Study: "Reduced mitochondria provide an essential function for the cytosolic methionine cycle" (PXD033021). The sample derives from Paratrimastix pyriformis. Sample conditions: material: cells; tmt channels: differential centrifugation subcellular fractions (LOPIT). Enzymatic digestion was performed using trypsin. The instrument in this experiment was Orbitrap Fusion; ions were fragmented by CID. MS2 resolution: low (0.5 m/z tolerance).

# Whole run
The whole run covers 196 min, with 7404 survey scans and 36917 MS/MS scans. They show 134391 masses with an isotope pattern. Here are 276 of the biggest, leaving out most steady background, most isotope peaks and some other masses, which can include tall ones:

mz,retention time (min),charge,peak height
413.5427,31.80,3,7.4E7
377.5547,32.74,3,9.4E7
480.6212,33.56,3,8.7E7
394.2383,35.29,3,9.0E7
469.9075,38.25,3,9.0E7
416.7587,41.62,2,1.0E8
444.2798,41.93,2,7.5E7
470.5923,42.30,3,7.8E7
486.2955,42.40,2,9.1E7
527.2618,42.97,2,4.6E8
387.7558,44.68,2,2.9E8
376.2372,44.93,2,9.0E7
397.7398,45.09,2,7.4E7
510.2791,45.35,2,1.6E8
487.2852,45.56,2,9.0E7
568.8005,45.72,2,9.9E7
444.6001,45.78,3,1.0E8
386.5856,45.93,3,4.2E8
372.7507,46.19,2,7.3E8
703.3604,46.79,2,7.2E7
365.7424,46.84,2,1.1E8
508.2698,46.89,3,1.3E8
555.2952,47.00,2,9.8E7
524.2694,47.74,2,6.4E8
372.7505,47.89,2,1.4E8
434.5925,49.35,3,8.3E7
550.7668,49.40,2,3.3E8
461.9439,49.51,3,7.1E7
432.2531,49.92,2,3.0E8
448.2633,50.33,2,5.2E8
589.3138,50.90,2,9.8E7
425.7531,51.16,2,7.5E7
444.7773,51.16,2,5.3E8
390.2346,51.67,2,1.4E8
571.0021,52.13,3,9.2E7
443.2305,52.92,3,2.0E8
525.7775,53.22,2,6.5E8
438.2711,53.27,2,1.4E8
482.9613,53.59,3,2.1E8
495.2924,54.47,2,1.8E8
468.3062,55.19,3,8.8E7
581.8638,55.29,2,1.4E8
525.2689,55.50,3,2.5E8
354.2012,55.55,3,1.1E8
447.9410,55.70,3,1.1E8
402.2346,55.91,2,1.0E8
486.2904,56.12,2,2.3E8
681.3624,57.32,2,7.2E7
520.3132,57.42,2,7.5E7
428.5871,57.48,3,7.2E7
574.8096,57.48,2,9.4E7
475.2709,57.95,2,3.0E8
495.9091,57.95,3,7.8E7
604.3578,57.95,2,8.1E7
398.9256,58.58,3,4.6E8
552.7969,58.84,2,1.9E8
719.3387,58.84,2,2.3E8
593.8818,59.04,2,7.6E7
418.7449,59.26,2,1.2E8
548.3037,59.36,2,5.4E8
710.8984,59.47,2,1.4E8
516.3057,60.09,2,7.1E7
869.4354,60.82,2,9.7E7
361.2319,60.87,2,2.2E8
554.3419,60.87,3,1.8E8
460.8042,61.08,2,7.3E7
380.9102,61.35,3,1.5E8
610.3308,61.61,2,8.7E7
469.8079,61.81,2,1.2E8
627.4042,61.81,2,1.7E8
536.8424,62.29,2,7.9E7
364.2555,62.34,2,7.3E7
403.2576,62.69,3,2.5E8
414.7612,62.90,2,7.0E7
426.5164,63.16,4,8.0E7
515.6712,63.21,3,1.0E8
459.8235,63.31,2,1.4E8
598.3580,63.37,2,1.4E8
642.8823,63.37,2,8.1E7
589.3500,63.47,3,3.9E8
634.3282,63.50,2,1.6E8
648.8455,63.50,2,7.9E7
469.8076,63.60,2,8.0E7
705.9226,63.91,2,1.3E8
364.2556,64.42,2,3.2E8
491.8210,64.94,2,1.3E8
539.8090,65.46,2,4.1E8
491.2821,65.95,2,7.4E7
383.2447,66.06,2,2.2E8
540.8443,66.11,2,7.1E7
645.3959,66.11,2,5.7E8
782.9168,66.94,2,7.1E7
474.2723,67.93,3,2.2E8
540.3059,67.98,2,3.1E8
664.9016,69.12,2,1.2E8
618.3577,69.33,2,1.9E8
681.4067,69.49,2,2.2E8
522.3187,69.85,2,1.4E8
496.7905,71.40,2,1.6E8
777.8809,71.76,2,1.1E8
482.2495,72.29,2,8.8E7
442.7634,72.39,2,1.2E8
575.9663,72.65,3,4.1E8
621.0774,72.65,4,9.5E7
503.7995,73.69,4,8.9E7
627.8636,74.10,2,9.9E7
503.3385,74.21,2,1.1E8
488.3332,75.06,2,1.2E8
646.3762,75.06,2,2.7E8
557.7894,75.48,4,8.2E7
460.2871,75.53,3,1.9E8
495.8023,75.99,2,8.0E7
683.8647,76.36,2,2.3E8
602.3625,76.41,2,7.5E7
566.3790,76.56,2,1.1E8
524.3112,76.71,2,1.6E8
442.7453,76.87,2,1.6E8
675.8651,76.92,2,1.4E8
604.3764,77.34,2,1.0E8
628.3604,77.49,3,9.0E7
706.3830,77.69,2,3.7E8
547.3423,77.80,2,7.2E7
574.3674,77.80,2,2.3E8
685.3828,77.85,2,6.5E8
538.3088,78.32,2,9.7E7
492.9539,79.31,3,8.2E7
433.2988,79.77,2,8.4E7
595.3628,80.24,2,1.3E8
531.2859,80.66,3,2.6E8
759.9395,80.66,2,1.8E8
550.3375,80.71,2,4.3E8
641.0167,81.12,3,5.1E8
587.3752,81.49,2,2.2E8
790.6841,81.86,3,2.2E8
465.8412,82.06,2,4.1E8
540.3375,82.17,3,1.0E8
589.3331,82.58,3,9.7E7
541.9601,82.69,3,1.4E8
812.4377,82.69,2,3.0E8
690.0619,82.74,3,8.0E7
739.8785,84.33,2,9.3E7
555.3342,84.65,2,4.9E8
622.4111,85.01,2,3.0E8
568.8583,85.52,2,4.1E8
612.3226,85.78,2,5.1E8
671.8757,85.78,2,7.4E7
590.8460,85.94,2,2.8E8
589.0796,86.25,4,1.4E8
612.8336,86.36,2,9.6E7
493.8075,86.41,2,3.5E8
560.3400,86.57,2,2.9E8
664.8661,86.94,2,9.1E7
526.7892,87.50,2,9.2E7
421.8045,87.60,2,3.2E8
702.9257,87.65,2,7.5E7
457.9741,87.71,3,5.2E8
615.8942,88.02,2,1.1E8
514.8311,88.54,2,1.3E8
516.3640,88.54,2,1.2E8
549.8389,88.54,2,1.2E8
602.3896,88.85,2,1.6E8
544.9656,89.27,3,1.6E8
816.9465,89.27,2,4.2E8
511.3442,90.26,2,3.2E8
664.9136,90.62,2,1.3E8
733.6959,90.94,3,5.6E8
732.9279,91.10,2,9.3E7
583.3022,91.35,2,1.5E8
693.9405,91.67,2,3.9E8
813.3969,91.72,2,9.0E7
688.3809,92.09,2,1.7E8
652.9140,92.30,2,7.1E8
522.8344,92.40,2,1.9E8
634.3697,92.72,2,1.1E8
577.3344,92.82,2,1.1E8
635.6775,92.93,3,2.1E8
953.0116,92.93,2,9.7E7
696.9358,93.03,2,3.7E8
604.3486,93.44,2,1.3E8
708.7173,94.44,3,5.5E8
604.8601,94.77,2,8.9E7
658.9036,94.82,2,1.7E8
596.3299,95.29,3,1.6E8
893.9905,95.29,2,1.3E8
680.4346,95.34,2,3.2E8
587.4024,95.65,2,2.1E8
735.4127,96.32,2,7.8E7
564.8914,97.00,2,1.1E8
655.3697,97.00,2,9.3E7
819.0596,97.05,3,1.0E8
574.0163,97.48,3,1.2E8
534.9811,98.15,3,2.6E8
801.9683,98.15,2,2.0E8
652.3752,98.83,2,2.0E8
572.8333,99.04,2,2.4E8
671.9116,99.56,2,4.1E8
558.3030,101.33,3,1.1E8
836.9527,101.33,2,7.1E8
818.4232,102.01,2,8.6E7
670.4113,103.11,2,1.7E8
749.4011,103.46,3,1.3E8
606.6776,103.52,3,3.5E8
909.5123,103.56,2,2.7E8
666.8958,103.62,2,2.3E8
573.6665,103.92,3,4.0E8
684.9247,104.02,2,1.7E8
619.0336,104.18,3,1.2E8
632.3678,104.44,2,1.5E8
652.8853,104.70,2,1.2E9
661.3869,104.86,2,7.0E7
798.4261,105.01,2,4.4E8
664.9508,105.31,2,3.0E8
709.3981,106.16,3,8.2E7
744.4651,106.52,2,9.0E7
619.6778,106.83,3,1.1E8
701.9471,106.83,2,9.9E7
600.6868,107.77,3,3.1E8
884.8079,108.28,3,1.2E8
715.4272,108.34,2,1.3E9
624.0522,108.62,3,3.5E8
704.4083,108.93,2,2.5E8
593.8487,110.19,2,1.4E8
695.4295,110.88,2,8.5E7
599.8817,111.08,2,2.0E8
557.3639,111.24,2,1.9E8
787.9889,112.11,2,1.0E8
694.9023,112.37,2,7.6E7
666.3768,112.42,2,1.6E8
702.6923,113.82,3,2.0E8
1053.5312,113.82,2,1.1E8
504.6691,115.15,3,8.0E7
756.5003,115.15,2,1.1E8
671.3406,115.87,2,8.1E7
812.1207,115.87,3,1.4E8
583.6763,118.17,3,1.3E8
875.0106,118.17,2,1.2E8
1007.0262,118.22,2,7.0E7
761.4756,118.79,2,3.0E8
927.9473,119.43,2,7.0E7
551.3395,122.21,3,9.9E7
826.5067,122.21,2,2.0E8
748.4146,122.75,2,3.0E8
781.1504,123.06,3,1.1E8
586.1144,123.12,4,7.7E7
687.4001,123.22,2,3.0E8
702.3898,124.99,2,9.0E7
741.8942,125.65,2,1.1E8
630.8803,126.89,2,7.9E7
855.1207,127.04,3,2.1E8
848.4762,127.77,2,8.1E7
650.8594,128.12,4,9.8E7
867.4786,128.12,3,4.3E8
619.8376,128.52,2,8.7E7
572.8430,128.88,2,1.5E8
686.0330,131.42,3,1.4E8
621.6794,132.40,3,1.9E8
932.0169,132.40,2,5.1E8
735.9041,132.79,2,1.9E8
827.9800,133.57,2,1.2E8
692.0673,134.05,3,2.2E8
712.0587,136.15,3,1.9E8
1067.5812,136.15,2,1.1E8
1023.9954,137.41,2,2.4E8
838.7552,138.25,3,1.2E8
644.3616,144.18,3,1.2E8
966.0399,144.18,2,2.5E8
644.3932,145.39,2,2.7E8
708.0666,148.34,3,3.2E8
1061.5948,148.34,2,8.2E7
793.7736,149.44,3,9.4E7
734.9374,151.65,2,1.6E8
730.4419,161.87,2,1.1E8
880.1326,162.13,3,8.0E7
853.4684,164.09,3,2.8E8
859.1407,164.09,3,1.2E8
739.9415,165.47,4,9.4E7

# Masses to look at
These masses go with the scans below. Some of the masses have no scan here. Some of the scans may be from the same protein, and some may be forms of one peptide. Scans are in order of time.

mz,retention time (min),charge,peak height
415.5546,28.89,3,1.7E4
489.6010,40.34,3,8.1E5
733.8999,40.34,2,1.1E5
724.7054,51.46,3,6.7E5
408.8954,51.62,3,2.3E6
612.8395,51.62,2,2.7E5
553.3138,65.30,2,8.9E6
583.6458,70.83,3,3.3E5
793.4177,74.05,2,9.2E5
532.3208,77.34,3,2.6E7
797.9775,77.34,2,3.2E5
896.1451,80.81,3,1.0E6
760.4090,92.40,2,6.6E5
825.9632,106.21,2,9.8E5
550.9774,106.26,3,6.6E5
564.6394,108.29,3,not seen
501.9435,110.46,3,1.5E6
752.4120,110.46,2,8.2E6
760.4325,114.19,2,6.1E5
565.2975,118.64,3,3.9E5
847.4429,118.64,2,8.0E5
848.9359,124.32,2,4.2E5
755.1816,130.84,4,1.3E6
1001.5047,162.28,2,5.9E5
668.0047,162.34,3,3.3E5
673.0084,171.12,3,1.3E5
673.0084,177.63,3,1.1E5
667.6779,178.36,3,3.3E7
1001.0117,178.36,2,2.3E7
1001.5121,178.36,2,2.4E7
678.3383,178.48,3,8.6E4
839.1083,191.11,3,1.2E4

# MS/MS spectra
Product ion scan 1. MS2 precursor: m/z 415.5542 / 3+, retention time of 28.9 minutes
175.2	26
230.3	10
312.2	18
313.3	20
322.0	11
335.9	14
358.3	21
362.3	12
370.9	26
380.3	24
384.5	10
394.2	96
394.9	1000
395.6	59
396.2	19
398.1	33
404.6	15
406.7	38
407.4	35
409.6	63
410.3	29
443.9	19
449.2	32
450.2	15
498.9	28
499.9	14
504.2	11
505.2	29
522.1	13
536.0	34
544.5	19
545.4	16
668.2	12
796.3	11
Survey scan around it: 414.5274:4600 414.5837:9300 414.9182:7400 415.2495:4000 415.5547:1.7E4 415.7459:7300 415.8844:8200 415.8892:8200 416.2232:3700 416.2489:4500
Peak assignments: y1 at 175.2, b1 at 358.3, y5 2+ at 370.9, p-H2O 3+ at 409.6, y3 at 449.2, b2 at 505.2, b6 2+ at 536.0
Matches:
1. [TMT6plex]-QFYQHHR: highly likely

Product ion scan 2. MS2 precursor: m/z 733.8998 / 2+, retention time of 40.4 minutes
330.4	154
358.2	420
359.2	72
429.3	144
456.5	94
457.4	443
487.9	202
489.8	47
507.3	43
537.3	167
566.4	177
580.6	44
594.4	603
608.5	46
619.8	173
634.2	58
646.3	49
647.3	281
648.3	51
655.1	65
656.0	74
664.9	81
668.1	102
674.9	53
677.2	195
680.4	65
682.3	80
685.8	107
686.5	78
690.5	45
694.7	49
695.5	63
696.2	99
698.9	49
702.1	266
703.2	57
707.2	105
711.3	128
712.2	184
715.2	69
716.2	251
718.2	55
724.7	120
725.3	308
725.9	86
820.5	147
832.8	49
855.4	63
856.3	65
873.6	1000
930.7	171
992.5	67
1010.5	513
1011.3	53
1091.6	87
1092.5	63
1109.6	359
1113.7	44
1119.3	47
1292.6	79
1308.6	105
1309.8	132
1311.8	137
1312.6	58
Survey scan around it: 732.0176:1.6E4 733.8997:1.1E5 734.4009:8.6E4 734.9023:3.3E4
Peak assignments: a1 at 330.4, b1 at 358.2, a2 at 429.3, b2 at 457.4, a3 at 566.4, b3 at 594.4, y6 at 647.3, y6 iso1 at 648.3, p-H2O 2+ at 725.3, b5 at 820.5, y8-H2O at 855.4, y8-NH3 at 856.3, y8 at 873.6, y9-H2O at 992.5, y9 at 1010.5, b8 or y10-H2O at 1091.6, y10 at 1109.6, b10 at 1292.6
Matches:
1. [TMT6plex]-QVHPETGISNR: almost certain

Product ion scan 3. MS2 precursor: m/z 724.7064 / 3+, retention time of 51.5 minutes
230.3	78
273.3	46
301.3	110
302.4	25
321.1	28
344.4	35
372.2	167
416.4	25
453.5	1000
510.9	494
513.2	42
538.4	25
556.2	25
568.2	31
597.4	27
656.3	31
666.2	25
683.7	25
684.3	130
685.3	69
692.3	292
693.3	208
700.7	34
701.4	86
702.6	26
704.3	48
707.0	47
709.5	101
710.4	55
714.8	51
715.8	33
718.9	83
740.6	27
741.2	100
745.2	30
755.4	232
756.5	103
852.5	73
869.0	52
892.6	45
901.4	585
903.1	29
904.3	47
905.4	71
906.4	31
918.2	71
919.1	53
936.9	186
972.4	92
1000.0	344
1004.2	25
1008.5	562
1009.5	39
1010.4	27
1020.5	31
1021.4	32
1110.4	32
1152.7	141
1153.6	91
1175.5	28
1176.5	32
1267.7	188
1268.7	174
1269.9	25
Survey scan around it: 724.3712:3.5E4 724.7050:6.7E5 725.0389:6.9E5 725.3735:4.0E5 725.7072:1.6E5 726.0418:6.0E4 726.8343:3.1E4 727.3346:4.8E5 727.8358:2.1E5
Peak assignments: a1 at 273.3, b1 at 301.3, y2-NH3 at 321.1, b2 at 372.2, y8 2+ at 453.5, y9 2+ at 510.9, b4 at 556.2, b5 at 684.3, b5 iso1 at 685.3, y6 at 692.3, y13 2+ at 709.5, p-H2O 3+ at 718.9, b13 2+ at 741.2, b6 at 755.4, b6 iso1 at 756.5, y17 2+ at 901.4, y8 at 905.4, y8 iso1 at 906.4, y18 2+ at 936.9, b18 2+ at 1000.0, y9 at 1020.5, b10 at 1152.7, b10 iso1 at 1153.6, y11-NH3 at 1175.5, b11 at 1267.7, b11 iso1 at 1268.7
Matches:
1. [TMT6plex]-AAPSQAPQGDDGRPSAVYR: almost certain

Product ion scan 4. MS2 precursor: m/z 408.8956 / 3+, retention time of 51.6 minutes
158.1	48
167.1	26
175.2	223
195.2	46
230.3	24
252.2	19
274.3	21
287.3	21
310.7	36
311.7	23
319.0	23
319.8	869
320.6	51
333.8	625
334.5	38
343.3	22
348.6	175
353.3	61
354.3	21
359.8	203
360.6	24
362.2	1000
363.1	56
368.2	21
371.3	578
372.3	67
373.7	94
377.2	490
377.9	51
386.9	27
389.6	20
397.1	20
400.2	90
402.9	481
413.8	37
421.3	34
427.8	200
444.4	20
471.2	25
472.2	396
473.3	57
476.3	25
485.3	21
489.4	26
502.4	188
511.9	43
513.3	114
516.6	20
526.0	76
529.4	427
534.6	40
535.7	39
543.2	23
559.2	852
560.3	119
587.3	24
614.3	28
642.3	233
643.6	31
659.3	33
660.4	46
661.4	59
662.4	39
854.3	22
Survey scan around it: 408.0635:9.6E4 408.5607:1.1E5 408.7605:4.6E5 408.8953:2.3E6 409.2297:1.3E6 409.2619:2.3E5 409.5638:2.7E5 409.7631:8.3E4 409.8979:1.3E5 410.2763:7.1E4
Peak assignments: y1 at 175.2, y2 at 274.3, b4 2+ at 333.8, b1 at 343.3, y6 2+ at 348.6, b5 2+ at 362.2, y3 at 371.3, y3 iso1 at 372.3, y7 2+ at 377.2, p-H2O 3+ at 402.9, b6 2+ at 427.8, a2 at 444.4, b2 at 472.2, b2 iso1 at 473.3, b7 2+ at 476.3, y4 at 502.4, b8 2+ at 526.0, b3 at 529.4, y5 at 559.2, y5 iso1 at 560.3
Matches:
1. [TMT6plex]-LEGHGMPVR: almost certain

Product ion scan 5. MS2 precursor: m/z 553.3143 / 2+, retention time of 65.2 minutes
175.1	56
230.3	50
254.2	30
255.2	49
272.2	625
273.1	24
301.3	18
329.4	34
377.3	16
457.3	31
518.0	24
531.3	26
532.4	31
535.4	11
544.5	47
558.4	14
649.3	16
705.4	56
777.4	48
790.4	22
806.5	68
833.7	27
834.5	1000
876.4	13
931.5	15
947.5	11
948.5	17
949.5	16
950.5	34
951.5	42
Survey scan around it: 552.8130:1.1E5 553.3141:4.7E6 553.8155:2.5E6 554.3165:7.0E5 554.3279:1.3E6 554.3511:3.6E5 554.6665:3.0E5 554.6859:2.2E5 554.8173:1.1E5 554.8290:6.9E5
Peak assignments: y1 at 175.1, y2-H2O at 254.2, y2-NH3 at 255.2, y2 at 272.2, b1 at 329.4, b2 at 457.3, y4-NH3 at 531.3, p-H2O 2+ at 544.5, b3 at 558.4, b4 at 705.4, y6 at 777.4, a5 at 806.5, b5 at 834.5, b6 at 931.5
Matches:
1. [TMT6plex]-VQTFEPR: almost certain

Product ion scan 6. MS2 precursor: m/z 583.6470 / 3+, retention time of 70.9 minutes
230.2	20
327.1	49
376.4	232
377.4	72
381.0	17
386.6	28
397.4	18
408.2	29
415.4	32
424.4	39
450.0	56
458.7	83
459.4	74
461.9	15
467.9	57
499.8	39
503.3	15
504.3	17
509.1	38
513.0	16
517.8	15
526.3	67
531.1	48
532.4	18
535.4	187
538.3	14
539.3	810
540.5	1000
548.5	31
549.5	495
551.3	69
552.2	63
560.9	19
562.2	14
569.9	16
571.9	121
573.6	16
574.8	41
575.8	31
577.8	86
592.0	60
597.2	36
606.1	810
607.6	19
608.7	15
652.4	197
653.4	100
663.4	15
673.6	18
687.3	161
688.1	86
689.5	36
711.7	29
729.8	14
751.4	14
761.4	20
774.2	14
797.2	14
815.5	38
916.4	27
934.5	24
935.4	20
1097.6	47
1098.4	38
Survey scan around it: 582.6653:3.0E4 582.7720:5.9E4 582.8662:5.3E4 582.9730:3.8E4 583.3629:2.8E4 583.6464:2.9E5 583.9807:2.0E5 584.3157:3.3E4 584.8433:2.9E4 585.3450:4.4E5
Peak assignments: y1 at 376.4, y1 iso1 at 377.4, y4 2+ at 408.2, b5 2+ at 424.4, b6-H2O 2+ at 458.7, b6 2+ at 467.9, y2 at 539.3, b7-H2O 2+ at 540.5, b7 2+ at 549.5, p-H2O 3+ at 577.8, b8 2+ at 606.1, y3 at 652.4, y3 iso1 at 653.4, b9 2+ at 687.3, y4 at 815.5, b6-H2O at 916.4, b6 at 934.5, b7 at 1097.6, b7 iso1 at 1098.4
Matches:
1. [TMT6plex]-HETYSSYIYK[TMT6plex]: almost certain

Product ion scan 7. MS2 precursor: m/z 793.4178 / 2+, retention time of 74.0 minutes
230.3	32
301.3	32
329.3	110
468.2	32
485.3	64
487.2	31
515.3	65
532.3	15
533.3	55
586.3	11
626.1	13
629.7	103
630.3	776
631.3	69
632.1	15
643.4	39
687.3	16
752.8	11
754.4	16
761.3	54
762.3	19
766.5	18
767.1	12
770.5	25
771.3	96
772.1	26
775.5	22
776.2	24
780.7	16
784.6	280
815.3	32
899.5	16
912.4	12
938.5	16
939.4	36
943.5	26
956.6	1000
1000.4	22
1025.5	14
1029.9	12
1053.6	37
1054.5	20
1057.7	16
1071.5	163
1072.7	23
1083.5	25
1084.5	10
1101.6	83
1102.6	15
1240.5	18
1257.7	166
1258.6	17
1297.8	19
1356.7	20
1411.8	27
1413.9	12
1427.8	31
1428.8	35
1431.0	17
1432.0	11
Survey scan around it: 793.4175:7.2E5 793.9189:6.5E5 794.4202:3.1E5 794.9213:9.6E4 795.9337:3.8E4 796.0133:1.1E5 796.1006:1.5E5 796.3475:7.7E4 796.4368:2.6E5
Peak assignments: a1 at 301.3, b1 at 329.3, y4-NH3 at 468.2, y4 at 485.3, a2 at 487.2, b2 at 515.3, y11 2+ at 629.7, b3 at 630.3, b3 iso1 at 631.3, y6 at 643.4, y7 at 771.3, p-H2O 2+ at 784.6, b5 at 815.3, y9-NH3 at 939.4, b6 at 943.5, y9 at 956.6, b7 at 1000.4, y10-H2O at 1053.6, y10 at 1071.5, y10 iso1 at 1072.7, b8-H2O at 1083.5, b8 at 1101.6, b8 iso1 at 1102.6, y11 at 1257.7, y11 iso1 at 1258.6, b11 at 1411.8
Matches:
1. [TMT6plex]-VWN[Deamidated]GQQGTPVNR: almost certain

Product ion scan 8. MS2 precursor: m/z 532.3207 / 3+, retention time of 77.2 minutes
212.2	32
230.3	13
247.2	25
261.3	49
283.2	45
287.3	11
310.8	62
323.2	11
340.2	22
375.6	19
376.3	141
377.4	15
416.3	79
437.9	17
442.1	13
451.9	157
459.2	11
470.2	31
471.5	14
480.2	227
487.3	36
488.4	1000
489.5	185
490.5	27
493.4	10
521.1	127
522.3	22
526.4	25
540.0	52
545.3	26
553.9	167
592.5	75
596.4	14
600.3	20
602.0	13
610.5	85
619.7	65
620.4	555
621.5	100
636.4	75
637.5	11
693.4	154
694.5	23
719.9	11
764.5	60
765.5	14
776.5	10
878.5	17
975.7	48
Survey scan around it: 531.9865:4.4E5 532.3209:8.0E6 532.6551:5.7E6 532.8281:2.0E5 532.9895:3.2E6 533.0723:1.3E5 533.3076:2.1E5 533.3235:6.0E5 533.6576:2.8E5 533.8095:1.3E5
Peak assignments: b3 2+ at 261.3, b4 2+ at 310.8, y1 at 376.3, y1 iso1 at 377.4, b6 2+ at 416.3, b7 2+ at 451.9, b8 2+ at 480.2, y7 2+ at 488.4, b3 at 521.1, b3 iso1 at 522.3, p-H2O 3+ at 526.4, b9 2+ at 553.9, a4 at 592.5, b10 2+ at 610.5, b4 at 620.4, b4 iso1 at 621.5, y3 at 636.4, y3 iso1 at 637.5, y4 at 693.4, y4 iso1 at 694.5, y5 at 764.5, y5 iso1 at 765.5, y7 at 975.7
Matches:
1. [TMT6plex]-GPHVPNAGFIK[TMT6plex]: almost certain

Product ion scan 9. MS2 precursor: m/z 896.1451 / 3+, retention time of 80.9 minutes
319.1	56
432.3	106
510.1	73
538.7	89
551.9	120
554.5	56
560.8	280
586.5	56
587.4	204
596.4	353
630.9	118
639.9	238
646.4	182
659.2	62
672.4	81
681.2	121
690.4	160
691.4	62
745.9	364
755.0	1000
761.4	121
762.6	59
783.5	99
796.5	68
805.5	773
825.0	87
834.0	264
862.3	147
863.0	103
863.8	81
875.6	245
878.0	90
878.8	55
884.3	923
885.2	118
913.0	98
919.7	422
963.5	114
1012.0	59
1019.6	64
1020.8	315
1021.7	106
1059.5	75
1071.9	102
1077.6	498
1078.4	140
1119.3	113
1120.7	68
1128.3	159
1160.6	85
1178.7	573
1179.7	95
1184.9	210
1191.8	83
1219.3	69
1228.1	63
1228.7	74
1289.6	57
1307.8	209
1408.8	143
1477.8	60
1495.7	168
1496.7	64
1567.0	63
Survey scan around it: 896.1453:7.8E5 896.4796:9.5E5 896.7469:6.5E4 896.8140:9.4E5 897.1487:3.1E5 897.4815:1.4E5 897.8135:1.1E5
Peak assignments: y3 at 319.1, y4 at 432.3, b3 at 554.5, b9 2+ at 560.8, b10 2+ at 596.4, b11 2+ at 639.9, y6 at 646.4, b12 2+ at 690.4, b13-H2O 2+ at 745.9, b13 2+ at 755.0, y7 at 761.4, b14-H2O 2+ at 796.5, b14 2+ at 805.5, b15 2+ at 834.0, b16-H2O 2+ at 875.6, b16 2+ at 884.3, b17 2+ at 913.0, y9 at 919.7, b18 2+ at 963.5, b19-H2O 2+ at 1012.0, b8 at 1019.6, y10 at 1020.8, y10 iso1 at 1021.7, y11-H2O at 1059.5, b20 2+ at 1071.9, y11 at 1077.6, y11 iso1 at 1078.4, b21-H2O 2+ at 1119.3, b9 at 1120.7, b21 2+ at 1128.3, y12-H2O at 1160.6, y12 at 1178.7, y12 iso1 at 1179.7, b22 2+ at 1184.9, b10 at 1191.8, b23-H2O 2+ at 1219.3, b23 2+ at 1228.1, y13 at 1307.8, y14 at 1408.8, y15-H2O at 1477.8, y15 at 1495.7, y15 iso1 at 1496.7, y16 at 1567.0
Matches:
1. [TMT6plex]-RPAPPVTATASTETGTGTDTILSGR: almost certain

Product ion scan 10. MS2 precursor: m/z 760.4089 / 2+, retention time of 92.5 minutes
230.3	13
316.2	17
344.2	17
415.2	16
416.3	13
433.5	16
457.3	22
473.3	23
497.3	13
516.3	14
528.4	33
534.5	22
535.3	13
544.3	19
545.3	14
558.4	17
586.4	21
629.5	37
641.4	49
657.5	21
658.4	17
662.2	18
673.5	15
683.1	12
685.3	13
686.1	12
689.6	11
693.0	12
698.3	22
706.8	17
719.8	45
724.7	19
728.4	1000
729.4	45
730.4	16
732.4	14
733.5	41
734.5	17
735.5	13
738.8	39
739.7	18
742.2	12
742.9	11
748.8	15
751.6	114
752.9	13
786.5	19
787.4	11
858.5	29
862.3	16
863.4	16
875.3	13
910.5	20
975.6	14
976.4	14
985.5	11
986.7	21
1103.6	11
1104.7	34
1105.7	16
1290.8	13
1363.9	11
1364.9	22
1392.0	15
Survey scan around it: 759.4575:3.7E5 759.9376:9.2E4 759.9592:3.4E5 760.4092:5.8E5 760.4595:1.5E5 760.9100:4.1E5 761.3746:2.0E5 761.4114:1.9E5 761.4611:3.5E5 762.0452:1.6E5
Peak assignments: b2 at 473.3, b3 at 586.4, p-H2O 2+ at 751.6
Matches:
1. [TMT6plex]-NELSGALNGLM[Oxidation]R: more likely than not
2. [TMT6plex]-ARSSTRSPSEGR: less likely

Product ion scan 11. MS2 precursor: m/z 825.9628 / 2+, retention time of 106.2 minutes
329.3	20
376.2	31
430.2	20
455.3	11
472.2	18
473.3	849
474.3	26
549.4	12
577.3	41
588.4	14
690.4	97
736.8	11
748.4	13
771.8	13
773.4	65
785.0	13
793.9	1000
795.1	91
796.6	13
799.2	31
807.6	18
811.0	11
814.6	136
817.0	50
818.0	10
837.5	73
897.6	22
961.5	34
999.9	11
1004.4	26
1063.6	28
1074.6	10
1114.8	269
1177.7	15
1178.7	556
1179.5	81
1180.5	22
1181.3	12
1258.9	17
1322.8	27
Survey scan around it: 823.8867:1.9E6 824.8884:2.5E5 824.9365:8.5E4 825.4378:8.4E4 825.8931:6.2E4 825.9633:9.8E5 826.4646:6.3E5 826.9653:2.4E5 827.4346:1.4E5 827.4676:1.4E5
Peak assignments: b1 at 329.3, y1 at 376.2, b2 at 430.2, y2 at 473.3, y2 iso1 at 474.3, a3 at 549.4, b3 at 577.3, b4 at 690.4, y5 at 814.6, p-H2O 2+ at 817.0, b5 at 837.5, y6 at 961.5, b7 at 1063.6, b8 at 1178.7, y9 at 1322.8
Matches:
1. [TMT6plex]-VTFLM[Oxidation]PEDPK[TMT6plex]: almost certain

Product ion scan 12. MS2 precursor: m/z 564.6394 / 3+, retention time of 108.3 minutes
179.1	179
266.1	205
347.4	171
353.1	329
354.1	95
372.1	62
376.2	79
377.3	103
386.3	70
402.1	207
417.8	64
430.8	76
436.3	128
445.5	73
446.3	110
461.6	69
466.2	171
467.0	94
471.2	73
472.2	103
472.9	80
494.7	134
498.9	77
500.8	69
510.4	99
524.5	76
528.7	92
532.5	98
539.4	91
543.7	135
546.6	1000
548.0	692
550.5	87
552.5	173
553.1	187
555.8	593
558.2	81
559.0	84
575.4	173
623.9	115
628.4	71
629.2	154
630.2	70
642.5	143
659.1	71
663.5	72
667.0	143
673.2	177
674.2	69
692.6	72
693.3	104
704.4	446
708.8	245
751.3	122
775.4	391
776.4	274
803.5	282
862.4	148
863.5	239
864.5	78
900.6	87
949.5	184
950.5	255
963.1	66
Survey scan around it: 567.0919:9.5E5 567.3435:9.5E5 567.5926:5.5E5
Peak assignments: y3 at 347.4, y6 2+ at 353.1, b6 2+ at 430.8, y8 2+ at 445.5, y4 at 446.3, y9 2+ or b7 2+ at 494.7, b8-H2O 2+ at 550.5, y5 at 575.4, b9 2+ at 623.9, y6 at 704.4, b5 at 803.5
Matches:
1. [TMT6plex]-MMLVVGQEEVATR: highly likely

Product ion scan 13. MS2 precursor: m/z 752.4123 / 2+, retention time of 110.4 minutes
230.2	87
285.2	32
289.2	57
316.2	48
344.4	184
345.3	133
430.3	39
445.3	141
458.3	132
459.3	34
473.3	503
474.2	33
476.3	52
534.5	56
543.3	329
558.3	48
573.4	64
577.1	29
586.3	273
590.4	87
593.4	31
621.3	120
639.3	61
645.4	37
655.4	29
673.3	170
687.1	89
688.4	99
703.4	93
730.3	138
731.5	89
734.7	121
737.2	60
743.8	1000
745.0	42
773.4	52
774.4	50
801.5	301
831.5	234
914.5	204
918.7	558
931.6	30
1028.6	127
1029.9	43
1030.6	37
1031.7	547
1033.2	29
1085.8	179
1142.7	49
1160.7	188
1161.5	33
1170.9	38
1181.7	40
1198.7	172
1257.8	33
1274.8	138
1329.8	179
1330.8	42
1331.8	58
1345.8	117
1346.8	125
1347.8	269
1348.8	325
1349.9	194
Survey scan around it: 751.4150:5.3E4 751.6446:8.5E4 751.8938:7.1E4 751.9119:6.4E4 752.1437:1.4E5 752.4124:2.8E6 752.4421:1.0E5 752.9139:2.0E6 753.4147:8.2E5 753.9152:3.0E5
Peak assignments: y2-NH3 at 289.2, a1 at 316.2, b1 at 344.4, a2 at 445.3, y4-H2O at 458.3, b2 at 473.3, b2 iso1 at 474.2, y4 at 476.3, a3 at 558.3, y5-NH3 at 573.4, b3 at 586.3, y5 at 590.4, a4 at 645.4, b4-H2O at 655.4, b4 at 673.3, y6 at 703.4, b5 at 730.3, p-H2O 2+ at 743.8, a6 at 773.4, b6 at 801.5, y8 at 831.5, b7 at 914.5, y9 at 918.7, b8 at 1028.6, y10 at 1031.7, b9 at 1085.8, y11-H2O at 1142.7, y11 at 1160.7, y11 iso1 at 1161.5, b10-NH3 at 1181.7, b10 at 1198.7, b11 at 1329.8, b11 iso1 at 1330.8
Matches:
1. [TMT6plex]-NELSGALNGLMR: almost certain

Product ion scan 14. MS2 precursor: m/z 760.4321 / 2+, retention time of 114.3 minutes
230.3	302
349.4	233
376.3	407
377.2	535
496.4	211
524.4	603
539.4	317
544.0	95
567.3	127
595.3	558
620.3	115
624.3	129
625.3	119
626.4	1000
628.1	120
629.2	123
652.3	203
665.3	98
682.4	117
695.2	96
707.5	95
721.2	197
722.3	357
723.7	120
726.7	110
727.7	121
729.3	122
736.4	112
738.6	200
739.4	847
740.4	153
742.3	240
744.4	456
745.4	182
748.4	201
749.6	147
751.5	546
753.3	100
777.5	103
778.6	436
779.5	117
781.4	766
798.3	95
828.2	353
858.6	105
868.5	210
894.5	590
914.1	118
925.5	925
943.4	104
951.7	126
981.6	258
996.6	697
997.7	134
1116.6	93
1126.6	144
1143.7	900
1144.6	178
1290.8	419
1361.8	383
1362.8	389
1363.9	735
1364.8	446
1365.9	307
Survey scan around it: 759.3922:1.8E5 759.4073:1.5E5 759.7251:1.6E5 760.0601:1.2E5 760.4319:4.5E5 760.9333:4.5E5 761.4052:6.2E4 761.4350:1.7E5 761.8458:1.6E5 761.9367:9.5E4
Peak assignments: a1 at 349.4, y1 at 376.3, b1 at 377.2, a2 at 496.4, b2 at 524.4, y2 at 539.4, a3 at 567.3, b3 at 595.3, y3 at 626.4, b4 at 652.3, y4 at 739.4, y4 iso1 at 740.4, p-H2O 2+ at 751.5, b5 at 781.4, y5 at 868.5, b6 at 894.5, y6 at 925.5, b7 at 981.6, y7 at 996.6, y7 iso1 at 997.7, a8 at 1116.6, b8-H2O or y8-NH3 at 1126.6, y8 at 1143.7, b8 at 1144.6
Matches:
1. [TMT6plex]-FFAGEISYK[TMT6plex]: almost certain

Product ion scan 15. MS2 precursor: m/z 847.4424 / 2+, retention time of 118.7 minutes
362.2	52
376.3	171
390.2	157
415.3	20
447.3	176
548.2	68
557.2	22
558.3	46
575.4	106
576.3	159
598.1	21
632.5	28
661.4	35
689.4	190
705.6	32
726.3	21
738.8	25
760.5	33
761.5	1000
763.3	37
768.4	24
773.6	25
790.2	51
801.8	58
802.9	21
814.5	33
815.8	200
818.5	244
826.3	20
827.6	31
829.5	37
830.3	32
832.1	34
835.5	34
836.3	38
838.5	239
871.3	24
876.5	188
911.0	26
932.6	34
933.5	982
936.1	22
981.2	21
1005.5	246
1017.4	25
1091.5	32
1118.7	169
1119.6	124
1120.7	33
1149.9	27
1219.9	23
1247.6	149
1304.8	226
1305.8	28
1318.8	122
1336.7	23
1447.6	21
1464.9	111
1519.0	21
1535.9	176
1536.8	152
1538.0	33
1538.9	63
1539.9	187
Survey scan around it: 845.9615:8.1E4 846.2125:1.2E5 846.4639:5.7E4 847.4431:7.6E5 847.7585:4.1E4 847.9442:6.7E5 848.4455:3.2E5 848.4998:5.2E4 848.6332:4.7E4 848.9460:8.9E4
Peak assignments: a1 at 362.2, y1 at 376.3, b1 at 390.2, y2 at 447.3, b2-H2O at 558.3, y3 at 575.4, b2 at 576.3, a3 at 661.4, b3 at 689.4, y4 at 761.5, b4 at 818.5, p-H2O 2+ at 838.5, y5 at 876.5, b5 at 933.5, y6 at 1005.5, a6 at 1091.5, y7 at 1118.7, b6 at 1119.6, b6 iso1 at 1120.7, b7 at 1247.6, y8 at 1304.8, y8 iso1 at 1305.8, b8 at 1318.8
Matches:
1. [TMT6plex]-C[Carbamidomethyl]WLEDWQAK[TMT6plex]: almost certain

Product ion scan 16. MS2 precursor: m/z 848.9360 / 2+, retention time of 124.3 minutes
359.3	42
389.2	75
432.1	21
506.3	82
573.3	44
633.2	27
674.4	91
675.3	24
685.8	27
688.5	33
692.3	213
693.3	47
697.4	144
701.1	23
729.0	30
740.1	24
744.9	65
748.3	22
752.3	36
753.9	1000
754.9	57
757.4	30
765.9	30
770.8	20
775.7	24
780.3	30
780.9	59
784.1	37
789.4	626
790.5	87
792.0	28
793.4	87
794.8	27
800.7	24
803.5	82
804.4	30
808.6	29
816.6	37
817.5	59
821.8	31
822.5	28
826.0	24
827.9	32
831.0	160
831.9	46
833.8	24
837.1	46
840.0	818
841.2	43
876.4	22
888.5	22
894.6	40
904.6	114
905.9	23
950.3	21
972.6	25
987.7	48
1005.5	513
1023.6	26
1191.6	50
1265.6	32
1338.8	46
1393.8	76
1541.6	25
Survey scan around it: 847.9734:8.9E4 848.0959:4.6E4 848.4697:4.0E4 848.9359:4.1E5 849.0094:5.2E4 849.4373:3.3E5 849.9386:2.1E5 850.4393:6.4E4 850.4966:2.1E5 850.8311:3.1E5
Peak assignments: b1 at 359.3, y4 at 432.1, b2 at 506.3, b4 at 674.4, y6 at 692.3, y6 iso1 at 693.3, y7 at 793.4, b5 at 803.5, b5 iso1 at 804.4, p-H2O 2+ at 840.0, y8 at 894.6, b6 at 904.6, b7 at 1005.5, y9 at 1023.6, y11 at 1191.6, b9 at 1265.6, y12 at 1338.8, b10 at 1393.8
Matches:
1. [TMT6plex]-EFPAETTPYQIAT: almost certain

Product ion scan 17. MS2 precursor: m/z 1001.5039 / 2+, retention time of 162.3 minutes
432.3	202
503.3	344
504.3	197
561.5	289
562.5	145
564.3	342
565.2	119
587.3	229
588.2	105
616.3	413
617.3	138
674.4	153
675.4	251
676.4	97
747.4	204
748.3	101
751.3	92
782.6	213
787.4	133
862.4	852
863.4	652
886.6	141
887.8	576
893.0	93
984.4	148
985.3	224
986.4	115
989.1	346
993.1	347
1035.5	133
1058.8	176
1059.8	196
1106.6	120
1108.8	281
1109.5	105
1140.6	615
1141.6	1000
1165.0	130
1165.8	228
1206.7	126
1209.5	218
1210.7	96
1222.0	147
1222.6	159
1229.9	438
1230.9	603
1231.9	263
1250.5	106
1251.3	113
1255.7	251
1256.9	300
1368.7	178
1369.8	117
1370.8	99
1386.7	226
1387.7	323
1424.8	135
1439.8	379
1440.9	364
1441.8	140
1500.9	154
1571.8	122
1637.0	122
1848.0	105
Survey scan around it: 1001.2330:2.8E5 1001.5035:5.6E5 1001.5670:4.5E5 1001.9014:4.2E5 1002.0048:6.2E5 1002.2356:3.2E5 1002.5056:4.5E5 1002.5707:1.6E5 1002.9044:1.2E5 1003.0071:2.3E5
Peak assignments: b2 at 432.3, b3 at 503.3, y4 at 564.3, y4 iso1 at 565.2, b4 at 616.3, b4 iso1 at 617.3, b5 at 747.4, b5 iso1 at 748.3, b6 at 862.4, y8-H2O at 1035.5, y9 at 1140.6, b9 at 1209.5, b9 iso1 at 1210.7, y10 at 1255.7, y11-H2O at 1368.7, y11-H2O iso1 at 1369.8, y11 at 1386.7
Matches:
1. [TMT6plex]-AMAIMN[Deamidated]SFINDIFER: almost certain

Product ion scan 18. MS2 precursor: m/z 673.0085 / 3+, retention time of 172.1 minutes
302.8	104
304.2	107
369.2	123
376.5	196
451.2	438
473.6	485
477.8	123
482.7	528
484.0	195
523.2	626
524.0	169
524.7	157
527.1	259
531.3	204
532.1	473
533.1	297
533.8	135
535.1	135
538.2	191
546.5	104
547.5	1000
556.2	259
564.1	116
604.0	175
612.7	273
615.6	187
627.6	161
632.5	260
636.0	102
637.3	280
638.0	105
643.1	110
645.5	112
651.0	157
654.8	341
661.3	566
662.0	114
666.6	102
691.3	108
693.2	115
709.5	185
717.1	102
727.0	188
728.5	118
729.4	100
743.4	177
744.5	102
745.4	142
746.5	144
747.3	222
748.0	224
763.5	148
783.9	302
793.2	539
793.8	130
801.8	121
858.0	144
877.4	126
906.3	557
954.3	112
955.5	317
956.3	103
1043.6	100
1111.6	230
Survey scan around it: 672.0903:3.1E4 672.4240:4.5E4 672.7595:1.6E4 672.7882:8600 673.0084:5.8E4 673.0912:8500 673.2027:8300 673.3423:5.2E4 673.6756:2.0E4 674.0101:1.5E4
Peak assignments: y2 at 304.2, y3 at 451.2, b7 2+ at 482.7, b8-H2O 2+ at 547.5, y4 at 564.1, b4 at 632.5, y11 2+ at 693.2, b5-H2O at 745.4, b5 at 763.5, b12 2+ at 783.9, y6 at 793.2, b6 at 877.4, y7 at 906.3, b8 at 1111.6
Matches:
1. [TMT6plex]-AM[Oxidation]AIMNSFINDIFER: highly likely

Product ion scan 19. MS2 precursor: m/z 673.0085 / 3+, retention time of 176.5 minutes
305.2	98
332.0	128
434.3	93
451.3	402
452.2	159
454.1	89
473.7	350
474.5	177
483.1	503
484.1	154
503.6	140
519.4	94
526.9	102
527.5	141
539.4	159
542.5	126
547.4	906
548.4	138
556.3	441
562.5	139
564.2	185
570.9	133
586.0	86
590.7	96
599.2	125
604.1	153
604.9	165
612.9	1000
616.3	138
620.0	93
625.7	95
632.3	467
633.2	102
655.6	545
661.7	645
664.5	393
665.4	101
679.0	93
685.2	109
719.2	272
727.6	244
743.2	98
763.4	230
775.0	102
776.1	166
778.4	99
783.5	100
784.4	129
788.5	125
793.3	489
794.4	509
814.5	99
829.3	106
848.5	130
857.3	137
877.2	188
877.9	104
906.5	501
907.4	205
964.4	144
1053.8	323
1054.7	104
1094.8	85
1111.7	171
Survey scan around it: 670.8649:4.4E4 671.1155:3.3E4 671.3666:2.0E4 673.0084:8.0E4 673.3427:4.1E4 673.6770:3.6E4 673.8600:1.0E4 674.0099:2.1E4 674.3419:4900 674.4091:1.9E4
The same precursor as scan 18, but 4 min later. Recurring here: that scan's b4, b5, b7 2+, b8, y3, y4, y6 and y7.
Peak assignments: y3 at 451.3, y3 iso1 at 452.2, y7 2+ at 454.1, b7-H2O 2+ at 473.7, b7 2+ at 483.1, b3 at 519.4, y8 2+ at 527.5, b8-H2O 2+ at 547.4, b8 2+ at 556.3, y4 at 564.2, y9 2+ at 570.9, b9 2+ at 612.9, b4 at 632.3, b4 iso1 at 633.2, b11 2+ at 727.6, b5 at 763.4, y6 at 793.3, y7 at 906.5, y7 iso1 at 907.4, b7 at 964.4, y8 at 1053.8, y8 iso1 at 1054.7, b8 at 1111.7
Matches:
1. [TMT6plex]-AM[Oxidation]AIMNSFINDIFER: more likely than not
2. [TMT6plex]-AMAIM[Oxidation]NSFINDIFER: less likely

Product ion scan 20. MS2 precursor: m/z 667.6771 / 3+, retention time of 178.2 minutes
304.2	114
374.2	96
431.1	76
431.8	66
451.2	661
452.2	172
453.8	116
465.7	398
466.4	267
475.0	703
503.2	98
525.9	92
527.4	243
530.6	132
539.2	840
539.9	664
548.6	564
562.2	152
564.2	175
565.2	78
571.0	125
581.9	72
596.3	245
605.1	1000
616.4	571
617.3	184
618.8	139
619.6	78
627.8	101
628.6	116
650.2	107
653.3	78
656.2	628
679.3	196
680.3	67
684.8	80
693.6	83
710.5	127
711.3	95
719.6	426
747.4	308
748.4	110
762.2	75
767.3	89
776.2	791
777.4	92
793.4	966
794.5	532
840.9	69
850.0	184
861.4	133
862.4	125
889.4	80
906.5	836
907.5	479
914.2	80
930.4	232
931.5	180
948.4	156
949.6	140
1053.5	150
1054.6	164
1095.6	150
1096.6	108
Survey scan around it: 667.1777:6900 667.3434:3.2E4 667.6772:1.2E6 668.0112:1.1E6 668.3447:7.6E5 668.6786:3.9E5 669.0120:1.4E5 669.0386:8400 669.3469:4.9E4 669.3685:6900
Against scan 17, this peptide measures about 0.98 Da lighter. Recurring here: scan 17's b3, b4, b5 and y4.
Peak assignments: y2 at 304.2, b6 2+ at 431.1, y3 at 451.2, y3 iso1 at 452.2, y7 2+ at 453.8, b7-H2O 2+ at 465.7, b7 2+ at 475.0, b3 at 503.2, y8 2+ at 527.4, b8-H2O 2+ at 539.2, b8 2+ at 548.6, y4 at 564.2, y4 iso1 at 565.2, y9 2+ at 571.0, b9 2+ at 605.1, b4 at 616.4, b4 iso1 at 617.3, y10-H2O 2+ at 618.8, y10 2+ at 627.8, y5 at 679.3, y5 iso1 at 680.3, y11 2+ at 693.6, b11-H2O 2+ at 710.5, b11 2+ at 719.6, b5 at 747.4, b5 iso1 at 748.4, b12 2+ at 776.2, y6 at 793.4, y6 iso1 at 794.5, b6 at 861.4, y7 at 906.5, y7 iso1 at 907.5, b14 2+ at 914.2, b7-H2O at 930.4, b7 at 948.4, y8 at 1053.5, b8 at 1095.6, b8 iso1 at 1096.6
Matches:
1. [TMT6plex]-AMAIMNSFINDIFER: almost certain

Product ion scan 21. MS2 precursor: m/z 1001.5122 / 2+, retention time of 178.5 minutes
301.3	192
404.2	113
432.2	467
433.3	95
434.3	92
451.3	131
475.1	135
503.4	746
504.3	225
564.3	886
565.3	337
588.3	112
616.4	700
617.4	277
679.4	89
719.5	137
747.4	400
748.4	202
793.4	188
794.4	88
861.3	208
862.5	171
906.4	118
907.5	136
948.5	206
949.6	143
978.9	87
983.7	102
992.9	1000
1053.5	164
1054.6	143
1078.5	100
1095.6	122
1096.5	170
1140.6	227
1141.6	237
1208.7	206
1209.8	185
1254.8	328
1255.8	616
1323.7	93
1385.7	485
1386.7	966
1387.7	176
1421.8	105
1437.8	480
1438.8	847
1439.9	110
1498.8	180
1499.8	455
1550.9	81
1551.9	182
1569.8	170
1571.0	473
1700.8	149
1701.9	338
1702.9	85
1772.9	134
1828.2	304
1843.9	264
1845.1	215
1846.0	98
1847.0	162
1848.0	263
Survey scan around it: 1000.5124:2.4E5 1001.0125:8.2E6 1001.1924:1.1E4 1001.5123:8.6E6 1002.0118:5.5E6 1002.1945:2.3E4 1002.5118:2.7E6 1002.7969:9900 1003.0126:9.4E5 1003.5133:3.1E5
Peak assignments: b1 at 301.3, a2 at 404.2, b2 at 432.2, y3 at 451.3, b3 at 503.4, b3 iso1 at 504.3, y4 at 564.3, y4 iso1 at 565.3, a4 at 588.3, b4 at 616.4, b4 iso1 at 617.4, y5 at 679.4, b5 at 747.4, b5 iso1 at 748.4, y6 at 793.4, y6 iso1 at 794.4, b6 at 861.3, y7 at 906.4, b7 at 948.5, b7 iso1 at 949.6, p-NH3 2+ at 992.9, y8 at 1053.5, b8-NH3 at 1078.5, b8 at 1095.6, y9 at 1140.6, b9 at 1208.7, b9 iso1 at 1209.8, y10 at 1254.8, y11 at 1385.7, b11 at 1437.8, y12 at 1498.8, b12 at 1550.9, y13 at 1569.8, y14 at 1700.8
Matches:
1. [TMT6plex]-AMAIMNSFINDIFER via the M+1 peak: highly likely

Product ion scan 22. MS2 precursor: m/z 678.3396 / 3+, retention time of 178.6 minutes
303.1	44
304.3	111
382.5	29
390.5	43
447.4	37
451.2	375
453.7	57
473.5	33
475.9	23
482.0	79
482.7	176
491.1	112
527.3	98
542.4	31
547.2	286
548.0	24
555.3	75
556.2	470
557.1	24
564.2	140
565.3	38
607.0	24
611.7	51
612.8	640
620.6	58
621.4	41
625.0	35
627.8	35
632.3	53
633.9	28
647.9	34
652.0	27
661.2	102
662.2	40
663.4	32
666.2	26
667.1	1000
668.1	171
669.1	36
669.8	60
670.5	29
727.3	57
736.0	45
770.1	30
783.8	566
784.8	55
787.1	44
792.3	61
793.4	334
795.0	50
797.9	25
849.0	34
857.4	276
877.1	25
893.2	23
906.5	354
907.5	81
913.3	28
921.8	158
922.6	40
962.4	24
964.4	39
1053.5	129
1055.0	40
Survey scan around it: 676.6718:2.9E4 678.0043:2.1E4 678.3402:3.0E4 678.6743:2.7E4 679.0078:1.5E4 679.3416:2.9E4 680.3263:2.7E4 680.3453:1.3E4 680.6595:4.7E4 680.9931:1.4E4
Relative to scan 18, this peptide measures about 15.99 Da heavier. The peaks in common include scan 18's b4, y2, y3, y6 and y7. Shifted by that mass, divided by the ion's charge: scan 18's b7 2+ to 491.1.
Peak assignments: y2 at 304.3, y3 at 451.2, y7 2+ at 453.7, b7 2+ at 491.1, y8 2+ at 527.3, y4 or b8 2+ at 564.2, y10 2+ at 627.8, b4 at 632.3, y6 at 793.4, y7 at 906.5, y7 iso1 at 907.5, y8 at 1053.5
Matches:
1. [TMT6plex]-AM[Oxidation]AIM[Oxidation]NSFINDIFER: almost certain

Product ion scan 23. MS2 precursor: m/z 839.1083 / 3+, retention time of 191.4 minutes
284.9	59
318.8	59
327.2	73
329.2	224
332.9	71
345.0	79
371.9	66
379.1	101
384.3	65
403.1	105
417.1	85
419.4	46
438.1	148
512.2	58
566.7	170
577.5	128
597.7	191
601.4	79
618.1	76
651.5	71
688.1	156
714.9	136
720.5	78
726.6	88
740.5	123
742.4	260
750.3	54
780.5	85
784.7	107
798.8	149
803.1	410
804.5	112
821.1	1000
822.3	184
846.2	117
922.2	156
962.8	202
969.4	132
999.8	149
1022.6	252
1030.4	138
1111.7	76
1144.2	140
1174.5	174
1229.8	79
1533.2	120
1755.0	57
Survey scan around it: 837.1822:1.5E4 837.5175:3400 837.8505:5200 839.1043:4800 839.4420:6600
Peak assignments: nothing assigned
Matches: no reliable match

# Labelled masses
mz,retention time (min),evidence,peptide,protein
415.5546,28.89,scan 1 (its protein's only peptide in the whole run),[TMT6plex]-QFYQHHR,Uncharacterized protein (A0ABQ8UKZ2) (rests on one peptide)
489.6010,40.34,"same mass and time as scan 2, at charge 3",[TMT6plex]-QVHPETGISNR,Histone H2B (A0ABQ8UJD0)
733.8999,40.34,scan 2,[TMT6plex]-QVHPETGISNR,Histone H2B (A0ABQ8UJD0)
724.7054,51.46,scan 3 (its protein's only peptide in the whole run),[TMT6plex]-AAPSQAPQGDDGRPSAVYR,Uncharacterized protein (A0ABQ8UK89) (rests on one peptide)
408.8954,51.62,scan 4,[TMT6plex]-LEGHGMPVR,WD repeat protein 61 (A0ABQ8UQR9)
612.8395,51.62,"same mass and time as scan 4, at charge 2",[TMT6plex]-LEGHGMPVR,WD repeat protein 61 (A0ABQ8UQR9)
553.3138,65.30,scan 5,[TMT6plex]-VQTFEPR,WD repeat protein 61 (A0ABQ8UQR9)
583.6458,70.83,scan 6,[TMT6plex]-HETYSSYIYK[TMT6plex],Histone H2B (A0ABQ8UJD0)
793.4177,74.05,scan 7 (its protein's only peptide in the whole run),[TMT6plex]-VWN[Deamidated]GQQGTPVNR,Uncharacterized protein (A0ABQ8UEH8) (rests on one peptide)
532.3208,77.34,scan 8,[TMT6plex]-GPHVPNAGFIK[TMT6plex],threonine--tRNA ligase (A0ABQ8UUP6)
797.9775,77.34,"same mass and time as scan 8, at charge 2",[TMT6plex]-GPHVPNAGFIK[TMT6plex],threonine--tRNA ligase (A0ABQ8UUP6)
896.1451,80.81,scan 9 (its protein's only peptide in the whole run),[TMT6plex]-RPAPPVTATASTETGTGTDTILSGR,Uncharacterized protein (A0ABQ8UH85) (rests on one peptide)
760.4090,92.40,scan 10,[TMT6plex]-NELSGALNGLM[Oxidation]R (uncertain),"threonine--tRNA ligase (A0ABQ8UUP6), if the peptide is right"
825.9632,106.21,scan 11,[TMT6plex]-VTFLM[Oxidation]PEDPK[TMT6plex],threonine--tRNA ligase (A0ABQ8UUP6)
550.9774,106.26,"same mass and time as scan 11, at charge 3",[TMT6plex]-VTFLM[Oxidation]PEDPK[TMT6plex],threonine--tRNA ligase (A0ABQ8UUP6)
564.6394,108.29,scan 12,[TMT6plex]-MMLVVGQEEVATR,threonine--tRNA ligase (A0ABQ8UUP6)
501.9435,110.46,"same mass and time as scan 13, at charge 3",[TMT6plex]-NELSGALNGLMR,threonine--tRNA ligase (A0ABQ8UUP6)
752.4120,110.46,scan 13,[TMT6plex]-NELSGALNGLMR,threonine--tRNA ligase (A0ABQ8UUP6)
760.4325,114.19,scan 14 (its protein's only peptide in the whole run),[TMT6plex]-FFAGEISYK[TMT6plex],phosphoserine phosphatase (A0ABQ8UU61) (rests on one peptide)
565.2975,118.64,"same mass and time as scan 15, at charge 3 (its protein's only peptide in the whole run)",[TMT6plex]-C[Carbamidomethyl]WLEDWQAK[TMT6plex],Uncharacterized protein (A0ABQ8UGS9) (rests on one peptide)
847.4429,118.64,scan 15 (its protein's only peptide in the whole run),[TMT6plex]-C[Carbamidomethyl]WLEDWQAK[TMT6plex],Uncharacterized protein (A0ABQ8UGS9) (rests on one peptide)
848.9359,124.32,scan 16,[TMT6plex]-EFPAETTPYQIAT,threonine--tRNA ligase (A0ABQ8UUP6)
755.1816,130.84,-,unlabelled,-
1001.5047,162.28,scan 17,[TMT6plex]-AMAIMN[Deamidated]SFINDIFER,Histone H2B (A0ABQ8UJD0)
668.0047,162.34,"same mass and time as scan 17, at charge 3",[TMT6plex]-AMAIMN[Deamidated]SFINDIFER,Histone H2B (A0ABQ8UJD0)
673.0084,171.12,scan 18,[TMT6plex]-AM[Oxidation]AIMNSFINDIFER,Histone H2B (A0ABQ8UJD0)
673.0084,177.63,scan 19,[TMT6plex]-AM[Oxidation]AIMNSFINDIFER (site uncertain),Histone H2B (A0ABQ8UJD0)
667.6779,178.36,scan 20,[TMT6plex]-AMAIMNSFINDIFER,Histone H2B (A0ABQ8UJD0)
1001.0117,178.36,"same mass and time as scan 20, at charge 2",[TMT6plex]-AMAIMNSFINDIFER,Histone H2B (A0ABQ8UJD0)
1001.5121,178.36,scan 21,[TMT6plex]-AMAIMNSFINDIFER via the M+1 peak,Histone H2B (A0ABQ8UJD0)
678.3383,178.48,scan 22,[TMT6plex]-AM[Oxidation]AIM[Oxidation]NSFINDIFER,Histone H2B (A0ABQ8UJD0)
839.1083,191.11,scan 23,unlabelled,-

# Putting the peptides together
- Scans 2, 6, 17, 18, 19, 20, 21 and 22: 3 peptides of Histone H2B (PAPYR_3997, A0ABQ8UJD0). These scans cover residues 36-45 and 49-74 of its 127 residues.
- Scans 4 and 5: 2 peptides of WD repeat protein 61 (PAPYR_2648, A0ABQ8UQR9). These scans cover residues 140-146 and 188-196 of its 305 residues.
- Scans 8, 11, 12, 13 and 16: 5 peptides of threonine--tRNA ligase (PAPYR_30, A0ABQ8UUP6). These scans cover residues 15-27, 64-73, 190-200, 370-381 and 670-682 of its 717 residues. Scan 10 may belong here too.